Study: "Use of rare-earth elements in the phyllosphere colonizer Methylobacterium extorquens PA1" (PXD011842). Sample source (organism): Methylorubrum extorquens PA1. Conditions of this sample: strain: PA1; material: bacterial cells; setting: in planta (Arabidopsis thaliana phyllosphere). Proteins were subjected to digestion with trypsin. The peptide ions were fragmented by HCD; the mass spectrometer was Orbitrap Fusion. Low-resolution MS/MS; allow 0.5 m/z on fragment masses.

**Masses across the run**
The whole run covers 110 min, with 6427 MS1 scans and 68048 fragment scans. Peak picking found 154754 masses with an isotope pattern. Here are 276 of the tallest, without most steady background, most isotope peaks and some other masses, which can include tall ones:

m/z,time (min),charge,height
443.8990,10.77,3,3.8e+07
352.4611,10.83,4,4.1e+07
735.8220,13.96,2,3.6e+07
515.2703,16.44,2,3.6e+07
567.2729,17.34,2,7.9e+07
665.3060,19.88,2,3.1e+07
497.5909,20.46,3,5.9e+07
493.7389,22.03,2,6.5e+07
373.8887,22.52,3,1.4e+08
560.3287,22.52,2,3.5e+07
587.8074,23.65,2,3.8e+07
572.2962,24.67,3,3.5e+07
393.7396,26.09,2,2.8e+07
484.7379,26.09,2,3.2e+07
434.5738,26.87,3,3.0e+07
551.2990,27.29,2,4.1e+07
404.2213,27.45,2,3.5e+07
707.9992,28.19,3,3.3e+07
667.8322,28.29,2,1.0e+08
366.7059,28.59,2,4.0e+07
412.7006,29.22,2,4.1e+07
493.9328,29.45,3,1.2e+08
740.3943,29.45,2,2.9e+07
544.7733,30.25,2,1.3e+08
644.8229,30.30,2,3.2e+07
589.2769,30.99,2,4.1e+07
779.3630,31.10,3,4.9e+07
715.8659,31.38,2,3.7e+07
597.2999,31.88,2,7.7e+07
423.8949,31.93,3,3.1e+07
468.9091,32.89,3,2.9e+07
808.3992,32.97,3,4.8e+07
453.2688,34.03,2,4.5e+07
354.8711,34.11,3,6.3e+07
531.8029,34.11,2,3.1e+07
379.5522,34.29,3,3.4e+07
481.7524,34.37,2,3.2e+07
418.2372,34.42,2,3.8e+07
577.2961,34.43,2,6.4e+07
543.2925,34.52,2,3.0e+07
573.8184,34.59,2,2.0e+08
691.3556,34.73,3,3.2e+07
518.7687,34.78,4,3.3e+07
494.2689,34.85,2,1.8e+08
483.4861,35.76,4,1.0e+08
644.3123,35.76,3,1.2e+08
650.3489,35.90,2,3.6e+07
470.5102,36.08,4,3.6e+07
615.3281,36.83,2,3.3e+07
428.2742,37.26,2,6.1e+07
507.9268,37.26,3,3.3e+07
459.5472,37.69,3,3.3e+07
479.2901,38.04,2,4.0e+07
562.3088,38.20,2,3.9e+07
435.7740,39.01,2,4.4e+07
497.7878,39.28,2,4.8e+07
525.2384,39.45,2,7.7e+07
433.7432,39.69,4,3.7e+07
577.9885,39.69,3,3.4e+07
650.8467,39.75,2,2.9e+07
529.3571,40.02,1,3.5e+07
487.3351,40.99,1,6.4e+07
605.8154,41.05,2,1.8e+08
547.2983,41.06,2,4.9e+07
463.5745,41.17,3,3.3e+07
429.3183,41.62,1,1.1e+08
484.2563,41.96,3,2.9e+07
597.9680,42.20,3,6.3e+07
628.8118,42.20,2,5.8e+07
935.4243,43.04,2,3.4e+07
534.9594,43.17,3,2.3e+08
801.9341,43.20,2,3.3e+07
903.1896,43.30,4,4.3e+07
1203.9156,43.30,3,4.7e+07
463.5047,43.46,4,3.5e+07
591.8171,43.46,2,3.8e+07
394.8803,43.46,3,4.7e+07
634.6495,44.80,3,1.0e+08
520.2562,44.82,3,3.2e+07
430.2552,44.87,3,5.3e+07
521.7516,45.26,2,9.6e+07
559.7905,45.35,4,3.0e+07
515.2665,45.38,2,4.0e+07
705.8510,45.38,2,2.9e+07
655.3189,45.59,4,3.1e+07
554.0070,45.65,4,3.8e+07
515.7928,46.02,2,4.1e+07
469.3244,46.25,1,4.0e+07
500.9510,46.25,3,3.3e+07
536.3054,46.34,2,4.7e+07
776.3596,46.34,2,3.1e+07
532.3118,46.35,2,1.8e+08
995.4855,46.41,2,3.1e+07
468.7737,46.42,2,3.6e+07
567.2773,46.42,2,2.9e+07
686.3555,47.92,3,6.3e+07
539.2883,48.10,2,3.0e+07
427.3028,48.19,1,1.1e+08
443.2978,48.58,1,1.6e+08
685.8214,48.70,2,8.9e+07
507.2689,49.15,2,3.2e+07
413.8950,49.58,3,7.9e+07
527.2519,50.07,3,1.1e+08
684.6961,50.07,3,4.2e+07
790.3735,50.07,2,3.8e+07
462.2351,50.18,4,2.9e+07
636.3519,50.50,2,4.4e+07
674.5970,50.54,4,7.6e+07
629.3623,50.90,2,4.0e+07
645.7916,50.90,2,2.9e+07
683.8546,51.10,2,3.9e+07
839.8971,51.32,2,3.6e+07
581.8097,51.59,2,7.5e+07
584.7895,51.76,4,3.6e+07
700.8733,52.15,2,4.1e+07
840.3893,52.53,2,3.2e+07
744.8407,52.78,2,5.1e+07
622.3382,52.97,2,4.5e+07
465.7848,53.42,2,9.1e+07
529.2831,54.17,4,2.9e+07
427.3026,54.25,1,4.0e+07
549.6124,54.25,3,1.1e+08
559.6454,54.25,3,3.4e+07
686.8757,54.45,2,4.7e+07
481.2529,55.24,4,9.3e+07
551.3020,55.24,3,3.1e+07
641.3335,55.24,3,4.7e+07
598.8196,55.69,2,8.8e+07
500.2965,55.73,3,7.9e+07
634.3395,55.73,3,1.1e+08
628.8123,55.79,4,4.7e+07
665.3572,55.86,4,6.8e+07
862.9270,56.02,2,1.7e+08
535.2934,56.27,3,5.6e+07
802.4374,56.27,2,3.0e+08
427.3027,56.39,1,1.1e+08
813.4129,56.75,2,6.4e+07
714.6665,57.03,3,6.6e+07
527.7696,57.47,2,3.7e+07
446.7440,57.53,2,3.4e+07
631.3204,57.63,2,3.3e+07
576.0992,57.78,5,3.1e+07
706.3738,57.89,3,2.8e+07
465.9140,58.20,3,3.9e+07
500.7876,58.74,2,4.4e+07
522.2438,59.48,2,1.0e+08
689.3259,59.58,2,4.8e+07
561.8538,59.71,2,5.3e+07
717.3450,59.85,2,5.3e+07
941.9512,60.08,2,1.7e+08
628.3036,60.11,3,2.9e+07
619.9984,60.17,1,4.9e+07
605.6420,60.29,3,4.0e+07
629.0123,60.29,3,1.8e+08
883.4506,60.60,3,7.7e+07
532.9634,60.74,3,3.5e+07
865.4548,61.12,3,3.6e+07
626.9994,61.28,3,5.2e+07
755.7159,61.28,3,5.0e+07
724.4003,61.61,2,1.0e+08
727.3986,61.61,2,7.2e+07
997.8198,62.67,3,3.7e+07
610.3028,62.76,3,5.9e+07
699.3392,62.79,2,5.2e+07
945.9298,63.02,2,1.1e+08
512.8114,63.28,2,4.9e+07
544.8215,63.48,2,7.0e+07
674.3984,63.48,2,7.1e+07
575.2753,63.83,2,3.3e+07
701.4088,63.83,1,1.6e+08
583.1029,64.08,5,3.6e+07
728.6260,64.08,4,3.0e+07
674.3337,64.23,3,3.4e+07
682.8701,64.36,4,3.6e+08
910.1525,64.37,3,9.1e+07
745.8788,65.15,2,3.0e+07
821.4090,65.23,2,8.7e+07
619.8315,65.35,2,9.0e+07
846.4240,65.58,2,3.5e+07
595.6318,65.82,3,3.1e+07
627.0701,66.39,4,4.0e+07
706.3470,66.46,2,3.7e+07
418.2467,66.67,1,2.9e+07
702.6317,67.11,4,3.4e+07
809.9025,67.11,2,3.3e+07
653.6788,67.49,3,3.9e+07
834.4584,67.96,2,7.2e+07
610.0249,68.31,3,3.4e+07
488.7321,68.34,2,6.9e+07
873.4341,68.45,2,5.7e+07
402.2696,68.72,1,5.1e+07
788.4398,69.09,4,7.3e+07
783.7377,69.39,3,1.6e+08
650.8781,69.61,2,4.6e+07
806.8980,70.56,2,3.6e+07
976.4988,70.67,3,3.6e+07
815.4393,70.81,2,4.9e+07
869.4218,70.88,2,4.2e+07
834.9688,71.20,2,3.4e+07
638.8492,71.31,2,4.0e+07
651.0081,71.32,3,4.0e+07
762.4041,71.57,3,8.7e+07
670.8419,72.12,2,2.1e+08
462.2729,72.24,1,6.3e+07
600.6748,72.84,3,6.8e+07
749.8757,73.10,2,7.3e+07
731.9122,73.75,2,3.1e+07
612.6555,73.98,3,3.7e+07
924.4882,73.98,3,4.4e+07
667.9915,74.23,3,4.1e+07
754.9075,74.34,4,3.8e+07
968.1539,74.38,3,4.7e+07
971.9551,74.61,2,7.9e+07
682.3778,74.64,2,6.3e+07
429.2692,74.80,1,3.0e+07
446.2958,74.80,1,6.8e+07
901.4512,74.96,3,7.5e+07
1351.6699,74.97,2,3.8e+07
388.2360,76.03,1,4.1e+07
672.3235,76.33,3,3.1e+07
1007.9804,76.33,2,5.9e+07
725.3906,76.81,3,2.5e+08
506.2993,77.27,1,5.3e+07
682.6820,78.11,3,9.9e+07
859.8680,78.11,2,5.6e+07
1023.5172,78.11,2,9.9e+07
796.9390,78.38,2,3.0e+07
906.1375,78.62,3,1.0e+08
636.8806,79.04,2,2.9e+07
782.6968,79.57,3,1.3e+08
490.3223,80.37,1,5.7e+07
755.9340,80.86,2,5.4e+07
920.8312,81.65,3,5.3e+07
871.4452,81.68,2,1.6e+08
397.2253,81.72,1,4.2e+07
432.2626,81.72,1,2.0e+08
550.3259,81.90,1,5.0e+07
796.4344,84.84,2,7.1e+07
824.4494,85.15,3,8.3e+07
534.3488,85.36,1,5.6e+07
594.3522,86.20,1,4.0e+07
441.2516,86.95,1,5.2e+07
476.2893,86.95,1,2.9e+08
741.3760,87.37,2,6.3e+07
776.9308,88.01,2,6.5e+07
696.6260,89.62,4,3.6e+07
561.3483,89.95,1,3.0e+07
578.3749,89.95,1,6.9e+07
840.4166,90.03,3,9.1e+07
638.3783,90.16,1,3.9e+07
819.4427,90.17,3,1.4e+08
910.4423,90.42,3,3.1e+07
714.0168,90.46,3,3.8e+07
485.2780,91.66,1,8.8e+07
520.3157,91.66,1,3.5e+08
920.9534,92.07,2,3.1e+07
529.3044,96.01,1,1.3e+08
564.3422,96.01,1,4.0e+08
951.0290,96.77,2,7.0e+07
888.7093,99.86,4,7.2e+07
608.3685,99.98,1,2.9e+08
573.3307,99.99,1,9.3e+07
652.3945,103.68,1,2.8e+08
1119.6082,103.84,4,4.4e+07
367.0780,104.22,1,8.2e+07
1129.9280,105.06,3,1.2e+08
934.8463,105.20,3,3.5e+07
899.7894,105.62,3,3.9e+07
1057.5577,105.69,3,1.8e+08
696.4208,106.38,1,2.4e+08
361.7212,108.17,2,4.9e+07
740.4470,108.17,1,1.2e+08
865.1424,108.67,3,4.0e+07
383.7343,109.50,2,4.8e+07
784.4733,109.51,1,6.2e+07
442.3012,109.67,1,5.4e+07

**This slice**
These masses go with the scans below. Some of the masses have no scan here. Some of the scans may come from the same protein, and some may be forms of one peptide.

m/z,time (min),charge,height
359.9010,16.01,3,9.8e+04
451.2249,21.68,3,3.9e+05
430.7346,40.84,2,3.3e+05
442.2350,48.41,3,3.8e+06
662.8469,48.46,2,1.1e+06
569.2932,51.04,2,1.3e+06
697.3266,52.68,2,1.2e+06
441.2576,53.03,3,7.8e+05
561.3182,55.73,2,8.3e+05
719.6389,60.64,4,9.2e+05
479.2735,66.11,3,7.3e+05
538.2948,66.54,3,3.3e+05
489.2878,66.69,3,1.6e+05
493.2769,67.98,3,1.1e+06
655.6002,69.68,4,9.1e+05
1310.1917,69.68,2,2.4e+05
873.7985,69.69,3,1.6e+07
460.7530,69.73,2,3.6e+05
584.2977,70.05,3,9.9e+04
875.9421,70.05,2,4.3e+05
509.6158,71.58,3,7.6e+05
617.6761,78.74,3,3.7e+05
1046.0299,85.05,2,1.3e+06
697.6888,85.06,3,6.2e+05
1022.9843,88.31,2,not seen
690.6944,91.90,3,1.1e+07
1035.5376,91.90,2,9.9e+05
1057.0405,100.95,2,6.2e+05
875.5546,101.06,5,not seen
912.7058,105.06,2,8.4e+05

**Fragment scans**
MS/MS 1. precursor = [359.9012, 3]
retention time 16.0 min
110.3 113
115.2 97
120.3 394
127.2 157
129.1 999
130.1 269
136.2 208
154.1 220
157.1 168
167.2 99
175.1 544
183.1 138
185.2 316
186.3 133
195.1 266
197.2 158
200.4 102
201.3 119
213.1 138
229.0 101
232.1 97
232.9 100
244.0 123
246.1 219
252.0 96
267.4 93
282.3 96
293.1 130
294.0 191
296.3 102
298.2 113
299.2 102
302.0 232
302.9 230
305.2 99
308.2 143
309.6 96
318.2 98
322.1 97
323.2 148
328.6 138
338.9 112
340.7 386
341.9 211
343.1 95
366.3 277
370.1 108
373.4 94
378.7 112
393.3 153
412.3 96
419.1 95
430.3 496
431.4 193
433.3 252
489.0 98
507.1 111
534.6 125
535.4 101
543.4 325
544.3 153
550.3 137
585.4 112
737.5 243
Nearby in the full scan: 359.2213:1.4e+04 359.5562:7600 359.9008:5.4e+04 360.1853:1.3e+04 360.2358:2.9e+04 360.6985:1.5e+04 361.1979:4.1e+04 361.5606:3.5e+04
Assigned peaks:
  175.1 y1 +R
  246.1 y2 +A
  430.3 y4 +AI
  543.4 y5 +I
  340.7 y6^2 +H
  737.5 y7 +G
  433.3 y8^2 +K
  213.1 b2 +VL
  157.1 y1-H2O
  412.3 y4-H2O
  185.2 a2
  431.4 y4 isotope
  544.3 y5 isotope
Putative IDs:
1. VLKGHIAIAR	high, 99%

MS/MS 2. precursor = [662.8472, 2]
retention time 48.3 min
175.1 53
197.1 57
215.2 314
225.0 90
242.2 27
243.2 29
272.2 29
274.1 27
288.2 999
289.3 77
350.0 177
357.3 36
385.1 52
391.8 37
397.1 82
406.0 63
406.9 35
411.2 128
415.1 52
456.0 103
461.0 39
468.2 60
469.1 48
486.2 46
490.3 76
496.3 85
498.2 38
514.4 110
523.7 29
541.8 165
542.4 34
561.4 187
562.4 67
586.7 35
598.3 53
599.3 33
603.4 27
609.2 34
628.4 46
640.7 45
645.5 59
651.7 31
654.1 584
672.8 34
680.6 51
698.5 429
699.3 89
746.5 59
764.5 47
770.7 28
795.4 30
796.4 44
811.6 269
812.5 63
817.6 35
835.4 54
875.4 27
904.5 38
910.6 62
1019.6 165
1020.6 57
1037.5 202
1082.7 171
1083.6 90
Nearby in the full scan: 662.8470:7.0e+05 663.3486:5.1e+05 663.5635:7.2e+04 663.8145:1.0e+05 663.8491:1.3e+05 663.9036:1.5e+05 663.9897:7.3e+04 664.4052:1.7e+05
Assigned peaks:
  175.1 y1 +R
  288.2 y2 +L
  490.3 y4 +SD
  561.4 y5 +A
  698.5 y6 +H
  350.0 y6^2
  811.6 y7 +I
  910.6 y8 +V
  456.0 y8^2
  1082.7 y10 +GD
  541.8 y10^2
  243.2 b2 +EI
  514.4 b5 +GDV
  764.5 b7 +IH
  835.4 b8 +A
  1037.5 b10 +SD
  680.6 y6-H2O
  225.0 b2-H2O
  397.1 b4-H2O
  496.3 b5-H2O
  746.5 b7-H2O
  817.6 b8-H2O
  904.5 b9-H2O
  1019.6 b10-H2O
  215.2 a2
  272.2 a3
  654.1 parent-H2O^2
  562.4 y5 isotope
  812.5 y7 isotope
  1020.6 b10-H2O isotope
  1083.6 y10 isotope
Putative IDs:
1. EIGDVIHASDLR	high, 99%

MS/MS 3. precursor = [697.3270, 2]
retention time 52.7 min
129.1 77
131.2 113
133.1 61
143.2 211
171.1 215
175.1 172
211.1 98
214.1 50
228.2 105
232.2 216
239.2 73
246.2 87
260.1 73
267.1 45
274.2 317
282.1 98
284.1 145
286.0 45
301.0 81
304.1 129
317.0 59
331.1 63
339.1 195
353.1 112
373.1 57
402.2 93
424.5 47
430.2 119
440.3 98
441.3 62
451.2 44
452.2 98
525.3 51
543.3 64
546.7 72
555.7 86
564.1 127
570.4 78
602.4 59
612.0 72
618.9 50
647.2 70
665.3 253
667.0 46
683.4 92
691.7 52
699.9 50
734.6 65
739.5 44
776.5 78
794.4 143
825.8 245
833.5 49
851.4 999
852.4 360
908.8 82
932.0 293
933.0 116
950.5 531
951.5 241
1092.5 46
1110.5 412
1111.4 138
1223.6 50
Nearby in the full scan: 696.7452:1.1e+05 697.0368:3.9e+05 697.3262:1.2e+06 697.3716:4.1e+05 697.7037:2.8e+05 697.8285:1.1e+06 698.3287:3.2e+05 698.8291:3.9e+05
Assigned peaks:
  175.1 y1 +R
  304.1 y2 +E
  564.1 y4 +ME
  665.3 y5 +T
  794.4 y6 +E
  851.4 y7 +G
  950.5 y8 +V
  1110.5 y9 +C[Carbamidomethyl]
  555.7 y9^2
  1223.6 y10 +I
  171.1 b2 +GI
  284.1 b3 +I
  543.3 b5 +C[Carbamidomethyl]V
  286.0 y2-H2O
  647.2 y5-H2O
  776.5 y6-H2O
  1092.5 y9-H2O
  525.3 b5-H2O
  143.2 a2
  852.4 y7 isotope
  951.5 y8 isotope
  1111.4 y9 isotope
Putative IDs:
1. GIIC[Carbamidomethyl]VGETMEER	high, 99%

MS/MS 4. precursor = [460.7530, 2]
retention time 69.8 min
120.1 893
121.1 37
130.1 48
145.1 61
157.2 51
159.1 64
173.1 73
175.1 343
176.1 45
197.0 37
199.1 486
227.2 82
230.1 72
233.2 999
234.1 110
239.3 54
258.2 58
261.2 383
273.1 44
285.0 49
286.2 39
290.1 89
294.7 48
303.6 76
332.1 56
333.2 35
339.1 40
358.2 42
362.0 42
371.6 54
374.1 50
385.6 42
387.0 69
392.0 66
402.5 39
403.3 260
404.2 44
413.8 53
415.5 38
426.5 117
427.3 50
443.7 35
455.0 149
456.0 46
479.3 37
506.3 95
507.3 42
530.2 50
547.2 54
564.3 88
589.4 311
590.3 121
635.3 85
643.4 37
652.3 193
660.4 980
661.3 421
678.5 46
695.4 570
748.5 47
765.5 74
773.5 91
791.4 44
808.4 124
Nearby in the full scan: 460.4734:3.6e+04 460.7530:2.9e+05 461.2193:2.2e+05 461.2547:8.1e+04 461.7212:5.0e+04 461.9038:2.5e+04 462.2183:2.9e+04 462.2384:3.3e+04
Assigned peaks:
  175.1 y1 +R
  290.1 y2 +D
  403.3 y3 +L
  589.4 y4 +W
  660.4 y5 +A
  773.5 y6 +L
  261.2 b2 +FL
  332.1 b3 +A
  157.2 y1-H2O
  643.4 y5-NH3
  233.2 a2
  159.1 imm. W
  404.2 y3 isotope
  590.3 y4 isotope
  661.3 y5 isotope
Putative IDs:
1. FLAWLDR	fairly high, 95%

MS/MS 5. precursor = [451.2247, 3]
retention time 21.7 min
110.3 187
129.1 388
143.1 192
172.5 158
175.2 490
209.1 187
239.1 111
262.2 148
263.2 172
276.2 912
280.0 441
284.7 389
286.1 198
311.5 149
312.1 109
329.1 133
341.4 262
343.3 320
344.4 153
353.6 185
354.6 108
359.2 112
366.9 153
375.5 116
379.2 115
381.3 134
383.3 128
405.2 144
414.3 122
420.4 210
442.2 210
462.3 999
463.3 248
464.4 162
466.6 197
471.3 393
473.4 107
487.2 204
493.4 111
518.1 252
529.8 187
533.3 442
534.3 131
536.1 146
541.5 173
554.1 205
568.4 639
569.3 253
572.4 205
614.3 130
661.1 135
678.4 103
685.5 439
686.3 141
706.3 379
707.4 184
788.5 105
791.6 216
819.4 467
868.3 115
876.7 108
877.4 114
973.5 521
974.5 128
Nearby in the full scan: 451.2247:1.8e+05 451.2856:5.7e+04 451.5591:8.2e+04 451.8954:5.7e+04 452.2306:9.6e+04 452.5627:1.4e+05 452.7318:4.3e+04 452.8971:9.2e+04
Assigned peaks:
  175.2 y1 +R
  276.2 y2 +T
  405.2 y3 +E
  462.3 y4 +G
  533.3 y5 +A
  381.3 y7^2 +DL
  973.5 y9 +PD
  487.2 y9^2
  379.2 b4
  706.3 b7 +PDD
  819.4 b8 +L
  529.8 b11-H2O^2
  143.1 a2
  110.3 imm. H
  463.3 y4 isotope
  534.3 y5 isotope
  707.4 b7 isotope
  974.5 y9 isotope
Putative IDs:
1. VAAHPDDLAGETR	high, 99%

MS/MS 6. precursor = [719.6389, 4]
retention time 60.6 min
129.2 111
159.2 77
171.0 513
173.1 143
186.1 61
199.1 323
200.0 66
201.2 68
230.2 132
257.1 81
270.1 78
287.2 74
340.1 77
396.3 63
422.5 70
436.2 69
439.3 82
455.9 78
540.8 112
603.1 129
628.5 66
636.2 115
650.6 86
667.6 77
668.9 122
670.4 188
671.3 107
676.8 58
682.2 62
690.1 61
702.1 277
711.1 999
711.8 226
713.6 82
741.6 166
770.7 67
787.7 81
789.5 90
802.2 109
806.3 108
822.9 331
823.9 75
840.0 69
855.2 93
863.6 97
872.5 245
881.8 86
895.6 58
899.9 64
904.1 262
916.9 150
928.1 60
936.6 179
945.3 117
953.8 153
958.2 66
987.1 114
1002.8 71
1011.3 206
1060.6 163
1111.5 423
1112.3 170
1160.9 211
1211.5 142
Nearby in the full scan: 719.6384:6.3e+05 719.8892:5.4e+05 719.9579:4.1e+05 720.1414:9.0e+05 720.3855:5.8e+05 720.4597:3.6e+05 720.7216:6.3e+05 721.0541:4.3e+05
Assigned peaks:
  287.2 y5^2
  670.4 y6 +P
  741.6 y7 +A
  806.3 y14^2
  904.1 y16^2 +PV
  603.1 y16^3
  953.8 y17^2 +V
  636.2 y17^3
  1011.3 y18^2 +D
  1060.6 y19^2 +V
  1111.5 y20^2 +T
  1160.9 y21^2 +V
  1211.5 y22^2 +T
  199.1 b2 +VV
  270.1 b3 +A
  702.1 b14^2
  881.8 b17^2 +FVN
  257.1 y2-H2O
  171.0 a2
  855.2 b9 or y15^2
  671.3 y6 isotope
Putative IDs:
1. VVAGQTVTVDVPVHFVNEDQAPGIKQK	high, 99%

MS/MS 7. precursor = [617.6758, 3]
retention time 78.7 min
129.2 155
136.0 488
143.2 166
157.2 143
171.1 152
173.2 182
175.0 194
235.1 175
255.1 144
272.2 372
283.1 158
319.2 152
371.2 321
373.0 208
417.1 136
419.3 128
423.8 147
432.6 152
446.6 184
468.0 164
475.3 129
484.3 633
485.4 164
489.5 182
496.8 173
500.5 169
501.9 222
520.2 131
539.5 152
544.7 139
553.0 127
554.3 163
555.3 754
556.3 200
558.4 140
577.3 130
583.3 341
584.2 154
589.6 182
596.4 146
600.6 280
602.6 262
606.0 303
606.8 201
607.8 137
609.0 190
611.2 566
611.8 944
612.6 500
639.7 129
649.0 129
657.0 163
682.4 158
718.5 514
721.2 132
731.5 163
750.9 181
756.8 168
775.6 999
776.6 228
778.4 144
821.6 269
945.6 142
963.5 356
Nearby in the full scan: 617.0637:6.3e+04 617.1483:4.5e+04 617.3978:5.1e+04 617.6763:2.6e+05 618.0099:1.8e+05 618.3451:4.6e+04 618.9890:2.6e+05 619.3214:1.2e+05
Assigned peaks:
  175.0 y1 +R
  272.2 y2 +P
  371.2 y3 +V
  484.3 y4 +L
  555.3 y5 +A
  718.5 y6 +Y
  775.6 y7 +G
  373.0 b4
  682.4 b7 +AHT
  963.5 b10 +PLA
  649.0 b13^2 +LGY
  157.2 y1-H2O
  558.4 b12-H2O^2
  611.8 parent-H2O^3
  136.0 imm. Y
  485.4 y4 isotope
  556.3 y5 isotope
  776.6 y7 isotope
Putative IDs:
1. GSDIAHTPLALGYALVPR	high, 99%

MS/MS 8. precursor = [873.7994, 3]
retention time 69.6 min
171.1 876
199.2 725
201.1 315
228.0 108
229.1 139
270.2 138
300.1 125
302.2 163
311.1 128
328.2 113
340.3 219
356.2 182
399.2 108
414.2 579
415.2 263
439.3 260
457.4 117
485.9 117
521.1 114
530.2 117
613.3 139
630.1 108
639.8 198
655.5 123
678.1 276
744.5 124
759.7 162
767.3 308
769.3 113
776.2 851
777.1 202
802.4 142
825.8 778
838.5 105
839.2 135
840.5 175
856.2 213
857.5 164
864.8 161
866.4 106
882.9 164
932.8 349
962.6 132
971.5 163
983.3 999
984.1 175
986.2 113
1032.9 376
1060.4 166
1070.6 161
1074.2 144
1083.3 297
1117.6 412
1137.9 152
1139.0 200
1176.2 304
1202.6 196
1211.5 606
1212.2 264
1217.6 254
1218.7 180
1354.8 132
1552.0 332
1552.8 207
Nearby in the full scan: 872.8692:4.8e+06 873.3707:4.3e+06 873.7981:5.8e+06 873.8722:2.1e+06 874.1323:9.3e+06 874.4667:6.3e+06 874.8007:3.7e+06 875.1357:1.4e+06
Against scan 6, this peptide measures about 256.15 Da lighter. Recurring here: that scan's b2 and b3. Shifted by that mass, divided by the ion's charge: scan 6's y6 to 414.2 (y4 here), y14^2 to 678.1 (y12^2 here), y16^2 to 776.2 (y14^2 here), y17^2 to 825.8 (y15^2 here), y18^2 to 882.9 (y16^2 here).
Assigned peaks:
  414.2 y4
  613.3 y6 +QA
  857.5 y8 +ED
  971.5 y9 +N
  1070.6 y10 +V
  1217.6 y11 +F
  1354.8 y12 +H
  678.1 y12^2
  776.2 y14^2 +PV
  825.8 y15^2 +V
  882.9 y16^2 +D
  932.8 y17^2 +V
  983.3 y18^2 +T
  1032.9 y19^2 +V
  1083.3 y20^2 +T
  1211.5 y23^2 +AGQ
  199.2 b2 +VV
  270.2 b3 +A
  655.5 b7
  300.1 y3-NH3
  1074.2 y20-H2O^2
  838.5 b9-NH3
  171.1 a2
  1218.7 y11 isotope
Putative IDs:
1. VVAGQTVTVDVPVHFVNEDQAPGIK	high, 99%

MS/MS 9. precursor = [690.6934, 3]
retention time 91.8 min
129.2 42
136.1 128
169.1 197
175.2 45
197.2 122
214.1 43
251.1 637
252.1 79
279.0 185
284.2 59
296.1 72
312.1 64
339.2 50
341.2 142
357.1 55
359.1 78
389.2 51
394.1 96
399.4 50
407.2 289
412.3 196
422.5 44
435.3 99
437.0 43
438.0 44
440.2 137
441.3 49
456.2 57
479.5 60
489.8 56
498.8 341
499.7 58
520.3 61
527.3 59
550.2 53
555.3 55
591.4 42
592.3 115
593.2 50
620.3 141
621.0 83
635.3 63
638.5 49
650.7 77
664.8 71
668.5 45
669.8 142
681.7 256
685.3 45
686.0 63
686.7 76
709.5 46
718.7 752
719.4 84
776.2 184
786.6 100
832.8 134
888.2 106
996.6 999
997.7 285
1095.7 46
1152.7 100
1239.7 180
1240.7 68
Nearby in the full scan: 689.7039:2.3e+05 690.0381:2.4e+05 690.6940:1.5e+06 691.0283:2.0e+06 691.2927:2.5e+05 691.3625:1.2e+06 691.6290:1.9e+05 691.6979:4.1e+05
Assigned peaks:
  175.2 y1 +R
  435.3 y3 +FL
  550.2 y4 +D
  786.6 y6 +HV
  996.6 y8 +PL
  498.8 y8^2
  1095.7 y9 +V
  1152.7 y10 +G
  1239.7 y11 +S
  620.3 y11^2
  669.8 y12^2 +V
  718.7 y13^2 +P
  776.2 y14^2 +D
  832.8 y15^2 +L
  407.2 b3 +DYQ
  520.3 b4 +L
  635.3 b5 +D
  709.5 y13-H2O^2
  389.2 b3-H2O
  251.1 a2
  136.1 imm. Y
  997.7 y8 isotope
  1240.7 y11 isotope
Putative IDs:
1. DYQLDPVSGVPLHVDFLR	high, 99%

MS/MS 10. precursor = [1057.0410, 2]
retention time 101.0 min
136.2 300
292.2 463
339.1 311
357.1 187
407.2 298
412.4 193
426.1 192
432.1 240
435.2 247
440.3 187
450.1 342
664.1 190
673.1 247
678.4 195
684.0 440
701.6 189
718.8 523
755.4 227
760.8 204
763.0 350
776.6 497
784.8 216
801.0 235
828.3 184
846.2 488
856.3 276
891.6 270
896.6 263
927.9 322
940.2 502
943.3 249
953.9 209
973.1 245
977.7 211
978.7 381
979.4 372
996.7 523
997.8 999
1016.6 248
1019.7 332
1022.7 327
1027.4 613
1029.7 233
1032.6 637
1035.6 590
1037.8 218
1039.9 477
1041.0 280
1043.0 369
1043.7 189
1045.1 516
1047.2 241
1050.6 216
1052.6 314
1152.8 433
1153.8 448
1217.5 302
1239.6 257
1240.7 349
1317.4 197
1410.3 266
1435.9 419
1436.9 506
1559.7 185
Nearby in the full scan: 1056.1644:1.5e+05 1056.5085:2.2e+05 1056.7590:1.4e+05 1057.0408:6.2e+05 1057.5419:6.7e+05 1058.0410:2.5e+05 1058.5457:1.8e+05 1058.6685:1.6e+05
Assigned peaks: no assignments
Putative IDs: none found

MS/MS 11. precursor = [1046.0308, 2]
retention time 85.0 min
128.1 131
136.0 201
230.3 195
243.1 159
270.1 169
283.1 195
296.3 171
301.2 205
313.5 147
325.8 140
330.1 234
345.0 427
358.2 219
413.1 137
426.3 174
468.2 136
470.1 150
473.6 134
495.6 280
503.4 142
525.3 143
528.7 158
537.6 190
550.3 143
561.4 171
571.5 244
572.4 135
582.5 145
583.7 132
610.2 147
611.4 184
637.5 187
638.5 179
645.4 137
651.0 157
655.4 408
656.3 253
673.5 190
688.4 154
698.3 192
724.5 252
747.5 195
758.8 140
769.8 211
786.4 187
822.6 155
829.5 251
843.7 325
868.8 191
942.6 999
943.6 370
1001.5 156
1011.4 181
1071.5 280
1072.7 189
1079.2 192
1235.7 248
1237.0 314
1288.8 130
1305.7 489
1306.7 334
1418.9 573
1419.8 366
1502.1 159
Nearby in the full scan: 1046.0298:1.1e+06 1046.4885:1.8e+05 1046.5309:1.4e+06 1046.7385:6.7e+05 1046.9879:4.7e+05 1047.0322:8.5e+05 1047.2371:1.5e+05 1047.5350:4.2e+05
Assigned peaks:
  942.6 y9
  1071.5 y10 +E
  1305.7 y12 +AY
  1418.9 y13 +I
  230.3 b3 +GAT
  358.2 b5 +GA
  673.5 b8 +DTV
  786.4 b9 +I
  301.2 y3-H2O
  1288.8 y12-NH3
  655.4 b8-H2O
  645.4 a8
  136.0 imm. Y
  943.6 y9 isotope
  1072.7 y10 isotope
  1306.7 y12 isotope
  1419.8 y13 isotope
Putative IDs:
1. GATGADTVIAYEPVWAIGSGR	fairly high, 90%

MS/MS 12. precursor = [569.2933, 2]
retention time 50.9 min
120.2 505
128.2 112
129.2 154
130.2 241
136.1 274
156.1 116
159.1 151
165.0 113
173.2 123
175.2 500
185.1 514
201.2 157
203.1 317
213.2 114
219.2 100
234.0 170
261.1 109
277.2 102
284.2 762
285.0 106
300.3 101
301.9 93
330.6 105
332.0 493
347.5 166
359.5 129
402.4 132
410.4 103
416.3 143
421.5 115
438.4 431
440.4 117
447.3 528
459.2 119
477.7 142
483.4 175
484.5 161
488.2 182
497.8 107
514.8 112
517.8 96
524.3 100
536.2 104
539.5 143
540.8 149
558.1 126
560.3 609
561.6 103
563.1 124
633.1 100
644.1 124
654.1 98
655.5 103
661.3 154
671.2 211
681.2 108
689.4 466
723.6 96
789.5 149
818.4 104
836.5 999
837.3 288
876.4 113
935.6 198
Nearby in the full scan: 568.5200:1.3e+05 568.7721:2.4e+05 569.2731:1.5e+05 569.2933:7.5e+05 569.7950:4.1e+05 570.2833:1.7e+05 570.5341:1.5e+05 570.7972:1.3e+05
Assigned peaks:
  261.1 y3 +GGK
  332.0 y4 +A
  447.3 y5 +D
  689.4 y7 +EI
  836.5 y8 +F
  935.6 y9 +V
  203.1 b2 +TT
  185.1 b2-H2O
  284.2 b3-H2O
  175.2 a2
  120.2 imm. F
  837.3 y8 isotope
Putative IDs:
1. TTVFEIDAGGK	high, 99%

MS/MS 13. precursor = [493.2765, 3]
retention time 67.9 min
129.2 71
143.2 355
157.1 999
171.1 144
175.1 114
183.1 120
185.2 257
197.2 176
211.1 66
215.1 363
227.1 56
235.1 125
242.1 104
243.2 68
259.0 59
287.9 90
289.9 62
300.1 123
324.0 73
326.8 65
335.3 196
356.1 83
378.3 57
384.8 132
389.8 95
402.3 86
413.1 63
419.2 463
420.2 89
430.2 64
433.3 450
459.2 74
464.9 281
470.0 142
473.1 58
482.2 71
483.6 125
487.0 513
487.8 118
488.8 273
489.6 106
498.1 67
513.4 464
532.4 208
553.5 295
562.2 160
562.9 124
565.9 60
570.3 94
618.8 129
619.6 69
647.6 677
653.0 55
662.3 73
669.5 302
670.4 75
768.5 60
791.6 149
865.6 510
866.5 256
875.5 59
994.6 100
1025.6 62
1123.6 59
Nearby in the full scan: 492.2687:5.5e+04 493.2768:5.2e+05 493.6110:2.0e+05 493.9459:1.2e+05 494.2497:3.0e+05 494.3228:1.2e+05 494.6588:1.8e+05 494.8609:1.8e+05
Assigned peaks:
  175.1 y1 +R
  419.2 y3 +PF
  532.4 y4 +L
  669.5 y5 +H
  335.3 y5^2
  768.5 y6 +V
  384.8 y6^2
  865.6 y7 +P
  433.3 y7^2
  994.6 y8 +E
  498.1 y8^2
  1123.6 y9 +E
  562.2 y9^2
  618.8 y10^2 +I
  413.1 y10^3
  647.6 y11^2 +G
  470.0 y12^3 +L
  185.2 b2 +AL
  242.1 b3 +G
  356.1 b7^2
  402.3 y3-NH3
  488.8 y8-H2O^2
  553.5 y9-H2O^2
  464.9 b9-H2O^2
  157.1 a2 or y1-H2O
  487.0 parent-H2O^3
  420.2 y3 isotope
  670.4 y5 isotope
  866.5 y7 isotope
Putative IDs:
1. ALGIEEPVHLPFR	high, 99%

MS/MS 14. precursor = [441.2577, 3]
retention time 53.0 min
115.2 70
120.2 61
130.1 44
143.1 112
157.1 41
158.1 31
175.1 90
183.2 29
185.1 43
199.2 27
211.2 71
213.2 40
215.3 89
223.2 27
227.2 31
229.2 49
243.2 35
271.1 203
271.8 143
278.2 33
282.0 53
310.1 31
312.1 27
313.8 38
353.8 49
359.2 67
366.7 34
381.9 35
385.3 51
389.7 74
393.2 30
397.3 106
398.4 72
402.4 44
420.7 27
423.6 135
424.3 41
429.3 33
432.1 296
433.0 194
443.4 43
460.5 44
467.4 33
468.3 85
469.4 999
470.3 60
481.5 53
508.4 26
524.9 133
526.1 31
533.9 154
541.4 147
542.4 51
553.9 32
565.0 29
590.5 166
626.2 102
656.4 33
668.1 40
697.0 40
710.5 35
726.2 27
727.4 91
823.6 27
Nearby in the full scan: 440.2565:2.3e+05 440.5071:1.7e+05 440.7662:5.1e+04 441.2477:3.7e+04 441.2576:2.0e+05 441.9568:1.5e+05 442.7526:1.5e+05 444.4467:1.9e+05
Assigned peaks:
  175.1 y1 +R
  541.4 y4 +LRP
  271.1 y4^2
  656.4 y5 +D
  727.4 y6 +A
  469.4 y8^2 +PL
  533.9 y9^2 +E
  590.5 y10^2 +L
  626.2 y11^2 +A
  143.1 b2 +AA
  385.3 b4 +LE
  524.9 y9-H2O^2
  542.4 y4 isotope
Putative IDs:
1. AALEPLADLRPR	high, 99%

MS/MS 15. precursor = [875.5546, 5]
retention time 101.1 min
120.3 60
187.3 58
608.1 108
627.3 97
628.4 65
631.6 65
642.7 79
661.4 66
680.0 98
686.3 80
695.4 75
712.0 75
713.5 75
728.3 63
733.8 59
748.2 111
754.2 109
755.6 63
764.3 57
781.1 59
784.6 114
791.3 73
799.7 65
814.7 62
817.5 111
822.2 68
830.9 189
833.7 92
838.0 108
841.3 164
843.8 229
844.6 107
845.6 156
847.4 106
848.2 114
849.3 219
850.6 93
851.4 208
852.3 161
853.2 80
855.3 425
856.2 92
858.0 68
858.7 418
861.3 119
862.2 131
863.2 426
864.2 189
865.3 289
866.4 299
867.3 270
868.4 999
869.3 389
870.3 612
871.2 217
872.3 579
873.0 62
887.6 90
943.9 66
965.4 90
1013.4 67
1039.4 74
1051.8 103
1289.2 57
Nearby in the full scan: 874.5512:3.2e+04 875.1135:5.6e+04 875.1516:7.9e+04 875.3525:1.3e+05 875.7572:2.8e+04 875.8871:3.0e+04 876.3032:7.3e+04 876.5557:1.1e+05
Assigned peaks: no assignments
Putative IDs: not identified

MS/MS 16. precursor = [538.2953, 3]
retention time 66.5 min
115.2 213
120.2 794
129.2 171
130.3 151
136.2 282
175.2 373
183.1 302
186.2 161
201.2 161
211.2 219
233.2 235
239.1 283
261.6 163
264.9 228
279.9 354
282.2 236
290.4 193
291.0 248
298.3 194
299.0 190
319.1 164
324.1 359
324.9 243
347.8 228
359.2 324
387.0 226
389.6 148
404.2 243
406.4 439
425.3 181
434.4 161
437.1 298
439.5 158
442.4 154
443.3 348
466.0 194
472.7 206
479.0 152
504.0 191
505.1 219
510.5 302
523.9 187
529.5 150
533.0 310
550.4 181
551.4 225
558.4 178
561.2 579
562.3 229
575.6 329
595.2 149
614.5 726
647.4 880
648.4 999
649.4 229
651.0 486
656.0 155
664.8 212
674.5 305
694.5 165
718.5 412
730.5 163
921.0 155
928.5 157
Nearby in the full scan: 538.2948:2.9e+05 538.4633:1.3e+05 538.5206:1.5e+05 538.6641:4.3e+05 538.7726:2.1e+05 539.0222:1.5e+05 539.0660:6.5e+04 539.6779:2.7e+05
Assigned peaks:
  175.2 y1 +R
  437.1 y3 +FD
  550.4 y4 +L
  647.4 y5 +P
  718.5 y6 +A
  928.5 y8 +PL
  529.5 y9^2 +E
  614.5 y11^2 +GI
  443.3 b5
  425.3 b5-H2O
  120.2 imm. F
Putative IDs:
1. AKEGGIEPLAPLFDR	high, 99%

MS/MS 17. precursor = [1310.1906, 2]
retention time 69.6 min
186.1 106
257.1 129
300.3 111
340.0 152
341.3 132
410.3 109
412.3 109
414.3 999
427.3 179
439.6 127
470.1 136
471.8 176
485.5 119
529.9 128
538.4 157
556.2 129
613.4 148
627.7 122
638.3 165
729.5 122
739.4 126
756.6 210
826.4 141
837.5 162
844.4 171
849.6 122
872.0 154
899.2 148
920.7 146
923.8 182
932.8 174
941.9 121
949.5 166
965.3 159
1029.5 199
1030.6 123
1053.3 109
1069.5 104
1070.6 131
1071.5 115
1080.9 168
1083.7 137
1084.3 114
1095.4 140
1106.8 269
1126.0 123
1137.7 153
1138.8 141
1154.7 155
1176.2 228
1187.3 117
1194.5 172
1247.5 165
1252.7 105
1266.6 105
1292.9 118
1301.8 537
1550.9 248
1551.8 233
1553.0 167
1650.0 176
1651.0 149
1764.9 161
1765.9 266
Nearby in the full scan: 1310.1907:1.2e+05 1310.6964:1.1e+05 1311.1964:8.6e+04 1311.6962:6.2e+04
The same neutral mass as scan 8, at another charge and at about the same time. Shared peaks include that scan's y4, y6, y10 and y17^2.
Assigned peaks:
  414.3 y4
  485.5 y5 +A
  613.4 y6 +Q
  1070.6 y10
  1550.9 y14
  1650.0 y15 +V
  1764.9 y16 +D
  932.8 y17^2 +V
  556.2 b6
  756.6 b8 +VT
  1069.5 b11 +VDV
  300.3 y3-NH3
  538.4 b6-H2O
  638.3 b7-NH3
  739.4 b8-NH3
  837.5 b9-H2O
  427.3 a5
  1551.8 y14 isotope
  1651.0 y15 isotope
Putative IDs:
1. VVAGQTVTVDVPVHFVNEDQAPGIK	fairly high, 90%

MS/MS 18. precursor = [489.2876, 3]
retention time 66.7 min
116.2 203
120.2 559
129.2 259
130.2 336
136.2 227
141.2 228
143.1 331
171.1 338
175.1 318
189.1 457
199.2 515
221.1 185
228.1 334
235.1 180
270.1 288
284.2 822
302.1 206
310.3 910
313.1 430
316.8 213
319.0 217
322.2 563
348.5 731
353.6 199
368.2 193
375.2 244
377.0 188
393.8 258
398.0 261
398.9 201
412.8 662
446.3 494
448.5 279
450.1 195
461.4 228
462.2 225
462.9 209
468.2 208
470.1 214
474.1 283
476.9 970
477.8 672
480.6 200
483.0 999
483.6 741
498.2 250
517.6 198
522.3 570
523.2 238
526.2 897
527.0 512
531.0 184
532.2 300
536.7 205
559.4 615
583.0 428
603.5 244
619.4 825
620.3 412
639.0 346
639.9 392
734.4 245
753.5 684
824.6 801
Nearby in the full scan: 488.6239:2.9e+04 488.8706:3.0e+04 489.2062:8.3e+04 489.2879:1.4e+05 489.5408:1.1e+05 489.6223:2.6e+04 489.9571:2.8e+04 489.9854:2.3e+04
Assigned peaks:
  175.1 y1 +R
  375.2 y3 +LS
  446.3 y4 +A
  559.4 y5 +L
  753.5 y7 +GH
  824.6 y8 +A
  412.8 y8^2
  498.2 y10^2 +AV
  526.2 y11^2 +G
  583.0 y12^2 +L
  189.1 b2 +ST
  302.1 b3 +L
  322.2 b7^2
  171.1 b2-H2O
  284.2 b3-H2O
  483.6 parent-H2O^3
Putative IDs:
1. STLLGAVAGHLALSR	high, 99%

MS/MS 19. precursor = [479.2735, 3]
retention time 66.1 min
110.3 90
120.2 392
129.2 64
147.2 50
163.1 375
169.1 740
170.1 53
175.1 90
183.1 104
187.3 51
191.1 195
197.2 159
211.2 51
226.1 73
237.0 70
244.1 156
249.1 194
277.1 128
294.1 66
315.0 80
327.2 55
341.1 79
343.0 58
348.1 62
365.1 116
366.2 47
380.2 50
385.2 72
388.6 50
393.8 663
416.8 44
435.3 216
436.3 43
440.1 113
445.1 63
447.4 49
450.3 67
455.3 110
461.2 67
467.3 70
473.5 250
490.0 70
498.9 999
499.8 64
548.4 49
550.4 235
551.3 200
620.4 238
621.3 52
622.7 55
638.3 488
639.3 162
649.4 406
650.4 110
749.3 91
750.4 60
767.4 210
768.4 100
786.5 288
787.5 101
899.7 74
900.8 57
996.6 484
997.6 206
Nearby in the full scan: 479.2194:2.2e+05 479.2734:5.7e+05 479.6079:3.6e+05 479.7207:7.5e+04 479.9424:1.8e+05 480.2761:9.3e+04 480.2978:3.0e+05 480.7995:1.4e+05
Relative to scan 9, this peptide measures about 634.26 Da lighter. Shared peaks include that scan's y1, y3, y4, y6, y8, y8^2 and y11^2.
Assigned peaks:
  175.1 y1 +R
  435.3 y3 +FL
  550.4 y4 +D
  649.4 y5 +V
  786.5 y6 +H
  393.8 y6^2
  899.7 y7 +L
  450.3 y7^2
  996.6 y8 +P
  498.9 y8^2
  548.4 y9^2 +V
  620.4 y11^2 +SG
  197.2 b2 +PV
  341.1 b4 +SG
  490.0 y8-H2O^2
  169.1 a2
  473.5 parent-H2O^3
  120.2 imm. F
  436.3 y3 isotope
  997.6 y8 isotope
Putative IDs:
1. PVSGVPLHVDFLR	high, 99%

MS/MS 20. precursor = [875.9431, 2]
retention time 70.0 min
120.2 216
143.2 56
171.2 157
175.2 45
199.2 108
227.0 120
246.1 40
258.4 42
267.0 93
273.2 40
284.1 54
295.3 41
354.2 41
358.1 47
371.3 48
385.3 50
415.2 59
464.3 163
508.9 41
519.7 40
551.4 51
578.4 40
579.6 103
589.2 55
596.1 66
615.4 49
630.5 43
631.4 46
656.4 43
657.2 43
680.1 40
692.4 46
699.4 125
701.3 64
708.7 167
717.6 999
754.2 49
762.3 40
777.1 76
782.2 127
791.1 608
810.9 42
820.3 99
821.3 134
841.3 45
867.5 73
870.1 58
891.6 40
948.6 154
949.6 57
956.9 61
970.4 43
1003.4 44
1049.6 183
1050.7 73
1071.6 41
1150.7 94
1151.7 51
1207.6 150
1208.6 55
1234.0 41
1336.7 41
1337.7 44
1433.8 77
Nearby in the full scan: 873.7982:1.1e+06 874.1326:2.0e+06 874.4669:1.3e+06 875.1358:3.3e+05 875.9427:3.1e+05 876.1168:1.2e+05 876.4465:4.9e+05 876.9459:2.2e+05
Assigned peaks:
  175.2 y1 +R
  246.1 y2 +A
  464.3 y4 +AF
  579.6 y5 +D
  692.4 y6 +I
  820.3 y7 +Q
  891.6 y8 +A
  948.6 y9 +G
  1049.6 y10 +T
  1150.7 y11 +T
  1207.6 y12 +G
  1336.7 y13 +E
  1433.8 y14 +P
  717.6 y14^2
  791.1 y15^2 +F
  171.2 b2 +AV
  415.2 b4 +FP
  708.7 y14-H2O^2
  782.2 y15-H2O^2
  143.2 a2
  120.2 imm. F
  949.6 y9 isotope
  1050.7 y10 isotope
  1151.7 y11 isotope
  1208.6 y12 isotope
Putative IDs:
1. AVFPEGTTGAQIDAFAR	high, 99%

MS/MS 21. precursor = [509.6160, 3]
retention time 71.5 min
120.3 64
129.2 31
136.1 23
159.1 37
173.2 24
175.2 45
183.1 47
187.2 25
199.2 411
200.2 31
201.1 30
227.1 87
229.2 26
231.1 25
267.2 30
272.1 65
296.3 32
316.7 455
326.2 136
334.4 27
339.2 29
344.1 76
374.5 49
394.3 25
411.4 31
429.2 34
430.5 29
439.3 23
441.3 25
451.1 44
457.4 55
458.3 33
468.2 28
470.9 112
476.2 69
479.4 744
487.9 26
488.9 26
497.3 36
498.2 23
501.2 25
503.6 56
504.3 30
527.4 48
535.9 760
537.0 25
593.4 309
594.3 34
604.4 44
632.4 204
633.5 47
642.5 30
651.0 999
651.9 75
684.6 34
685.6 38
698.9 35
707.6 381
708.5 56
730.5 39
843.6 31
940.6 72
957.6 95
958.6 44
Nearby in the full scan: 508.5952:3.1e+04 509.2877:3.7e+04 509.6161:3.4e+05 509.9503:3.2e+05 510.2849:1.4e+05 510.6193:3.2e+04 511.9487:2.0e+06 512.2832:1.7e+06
Assigned peaks:
  175.2 y1 +R
  272.1 y2 +P
  632.4 y5 +FGR
  316.7 y5^2
  957.6 y8 +PLD
  479.4 y8^2
  535.9 y9^2 +I
  593.4 y10^2 +D
  651.0 y11^2 +D
  707.6 y12^2 +L
  227.1 b2 +IL
  457.4 b4 +DD
  199.2 a2
  633.5 y5 isotope
  958.6 y8 isotope
Putative IDs:
1. ILDDIPLDFGRPR	high, 99%

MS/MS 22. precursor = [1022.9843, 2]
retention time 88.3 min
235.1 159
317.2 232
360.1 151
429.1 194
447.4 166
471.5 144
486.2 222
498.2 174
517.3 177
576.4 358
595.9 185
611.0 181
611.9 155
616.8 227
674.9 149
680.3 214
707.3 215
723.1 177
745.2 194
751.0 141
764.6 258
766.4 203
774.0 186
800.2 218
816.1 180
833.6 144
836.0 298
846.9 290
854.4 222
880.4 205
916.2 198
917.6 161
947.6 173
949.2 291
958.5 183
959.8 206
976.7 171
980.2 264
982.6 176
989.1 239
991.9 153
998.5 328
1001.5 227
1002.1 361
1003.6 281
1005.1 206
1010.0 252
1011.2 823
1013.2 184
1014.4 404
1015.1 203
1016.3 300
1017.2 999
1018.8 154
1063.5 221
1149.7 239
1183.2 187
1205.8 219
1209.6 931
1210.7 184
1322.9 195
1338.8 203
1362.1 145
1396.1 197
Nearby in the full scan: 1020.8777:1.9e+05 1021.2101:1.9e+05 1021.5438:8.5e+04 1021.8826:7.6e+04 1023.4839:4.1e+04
Assigned peaks: no assignments
Putative IDs: unknown

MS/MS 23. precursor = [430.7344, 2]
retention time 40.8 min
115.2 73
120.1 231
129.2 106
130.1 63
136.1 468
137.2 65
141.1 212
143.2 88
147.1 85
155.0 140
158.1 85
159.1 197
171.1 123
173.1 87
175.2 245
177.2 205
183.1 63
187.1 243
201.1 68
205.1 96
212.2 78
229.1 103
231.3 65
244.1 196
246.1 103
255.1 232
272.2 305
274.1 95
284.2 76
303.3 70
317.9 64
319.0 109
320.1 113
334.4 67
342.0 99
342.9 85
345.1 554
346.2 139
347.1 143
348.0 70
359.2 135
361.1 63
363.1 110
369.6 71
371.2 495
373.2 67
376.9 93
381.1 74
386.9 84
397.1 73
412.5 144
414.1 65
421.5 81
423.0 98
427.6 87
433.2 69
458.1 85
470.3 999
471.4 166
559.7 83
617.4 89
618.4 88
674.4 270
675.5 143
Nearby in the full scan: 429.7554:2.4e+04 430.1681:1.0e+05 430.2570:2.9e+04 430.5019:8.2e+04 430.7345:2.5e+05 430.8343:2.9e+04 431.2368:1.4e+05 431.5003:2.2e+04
Assigned peaks:
  175.2 y1 +R
  272.2 y2 +P
  371.2 y3 +V
  470.3 y4 +V
  617.4 y5 +F
  674.4 y6 +G
  187.1 b2 +AD
  244.1 b3 +G
  158.1 y1-NH3
  373.2 b4-H2O
  159.1 a2
  120.1 imm. F
  471.4 y4 isotope
  675.5 y6 isotope
Putative IDs:
1. ADGFVVPR	high, 99%

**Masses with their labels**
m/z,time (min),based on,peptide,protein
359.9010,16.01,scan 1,VLKGHIAIAR,Aminopeptidase (A0A2N9AJ98)
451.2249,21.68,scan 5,VAAHPDDLAGETR,Aminopeptidase (A0A2N9AJ98)
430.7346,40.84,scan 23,ADGFVVPR,Aminopeptidase (A0A2N9AJ98)
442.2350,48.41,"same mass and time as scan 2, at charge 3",EIGDVIHASDLR,rplY
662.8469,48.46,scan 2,EIGDVIHASDLR,rplY
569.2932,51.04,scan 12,TTVFEIDAGGK,rplY
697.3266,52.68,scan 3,GIIC[Carbamidomethyl]VGETMEER,tpiA
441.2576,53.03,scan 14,AALEPLADLRPR,Aminopeptidase (A0A2N9AJ98)
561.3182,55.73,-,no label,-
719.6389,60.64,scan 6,VVAGQTVTVDVPVHFVNEDQAPGIKQK,rplY
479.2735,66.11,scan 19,PVSGVPLHVDFLR,rplY
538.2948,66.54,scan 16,AKEGGIEPLAPLFDR,murD
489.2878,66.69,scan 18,STLLGAVAGHLALSR,ABC transporter ATP-binding protein (A0AAX3WAC3)
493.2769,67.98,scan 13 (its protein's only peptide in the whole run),ALGIEEPVHLPFR,PIG-L family deacetylase (A0A2N9AQZ9) (rests on one peptide)
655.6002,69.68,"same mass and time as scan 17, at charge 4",VVAGQTVTVDVPVHFVNEDQAPGIK,rplY
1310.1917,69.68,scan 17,VVAGQTVTVDVPVHFVNEDQAPGIK,rplY
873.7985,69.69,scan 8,VVAGQTVTVDVPVHFVNEDQAPGIK,rplY
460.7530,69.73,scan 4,FLAWLDR,Aminopeptidase (A0A2N9AJ98)
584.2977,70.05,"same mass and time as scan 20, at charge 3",AVFPEGTTGAQIDAFAR,Aminopeptidase (A0A2N9AJ98)
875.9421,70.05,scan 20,AVFPEGTTGAQIDAFAR,Aminopeptidase (A0A2N9AJ98)
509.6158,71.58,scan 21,ILDDIPLDFGRPR,ABC transporter ATP-binding protein (A0AAX3WAC3)
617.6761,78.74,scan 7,GSDIAHTPLALGYALVPR,Aminopeptidase (A0A2N9AJ98)
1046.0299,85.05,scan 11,GATGADTVIAYEPVWAIGSGR,tpiA
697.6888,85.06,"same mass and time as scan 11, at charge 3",GATGADTVIAYEPVWAIGSGR,tpiA
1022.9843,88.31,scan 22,no label,-
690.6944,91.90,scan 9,DYQLDPVSGVPLHVDFLR,rplY
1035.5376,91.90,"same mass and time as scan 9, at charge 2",DYQLDPVSGVPLHVDFLR,rplY
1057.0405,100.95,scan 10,no label,-
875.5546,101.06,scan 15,no label,-
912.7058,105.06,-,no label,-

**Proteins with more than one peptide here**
- Scans 1, 4, 5, 7, 14, 20 and 23: 7 peptides of Aminopeptidase (TK0001_0833, A0A2N9AJ98, Methylorubrum extorquens). These scans cover residues 35-42, 172-184, 219-236, 255-266, 341-347 and 443-469 of its 612 residues.
- Scans 2, 6, 8, 9, 12, 17 and 19: 6 peptides of Large ribosomal subunit protein bL25 (rplY, A9W5L4, Methylorubrum extorquens). These scans cover residues 61-71, 79-123 and 155-166 of its 228 residues.
- Scans 3 and 11: 2 peptides of Triosephosphate isomerase (tpiA, A0A1S1P1P8, Methylorubrum extorquens). These scans cover residues 128-139 and 159-179 of its 254 residues.
- Scans 18 and 21: 2 peptides of ABC transporter ATP-binding protein (KEC54_18425, A0AAX3WAC3, Methylorubrum extorquens). These scans cover residues 73-87 and 241-253 of its 293 residues.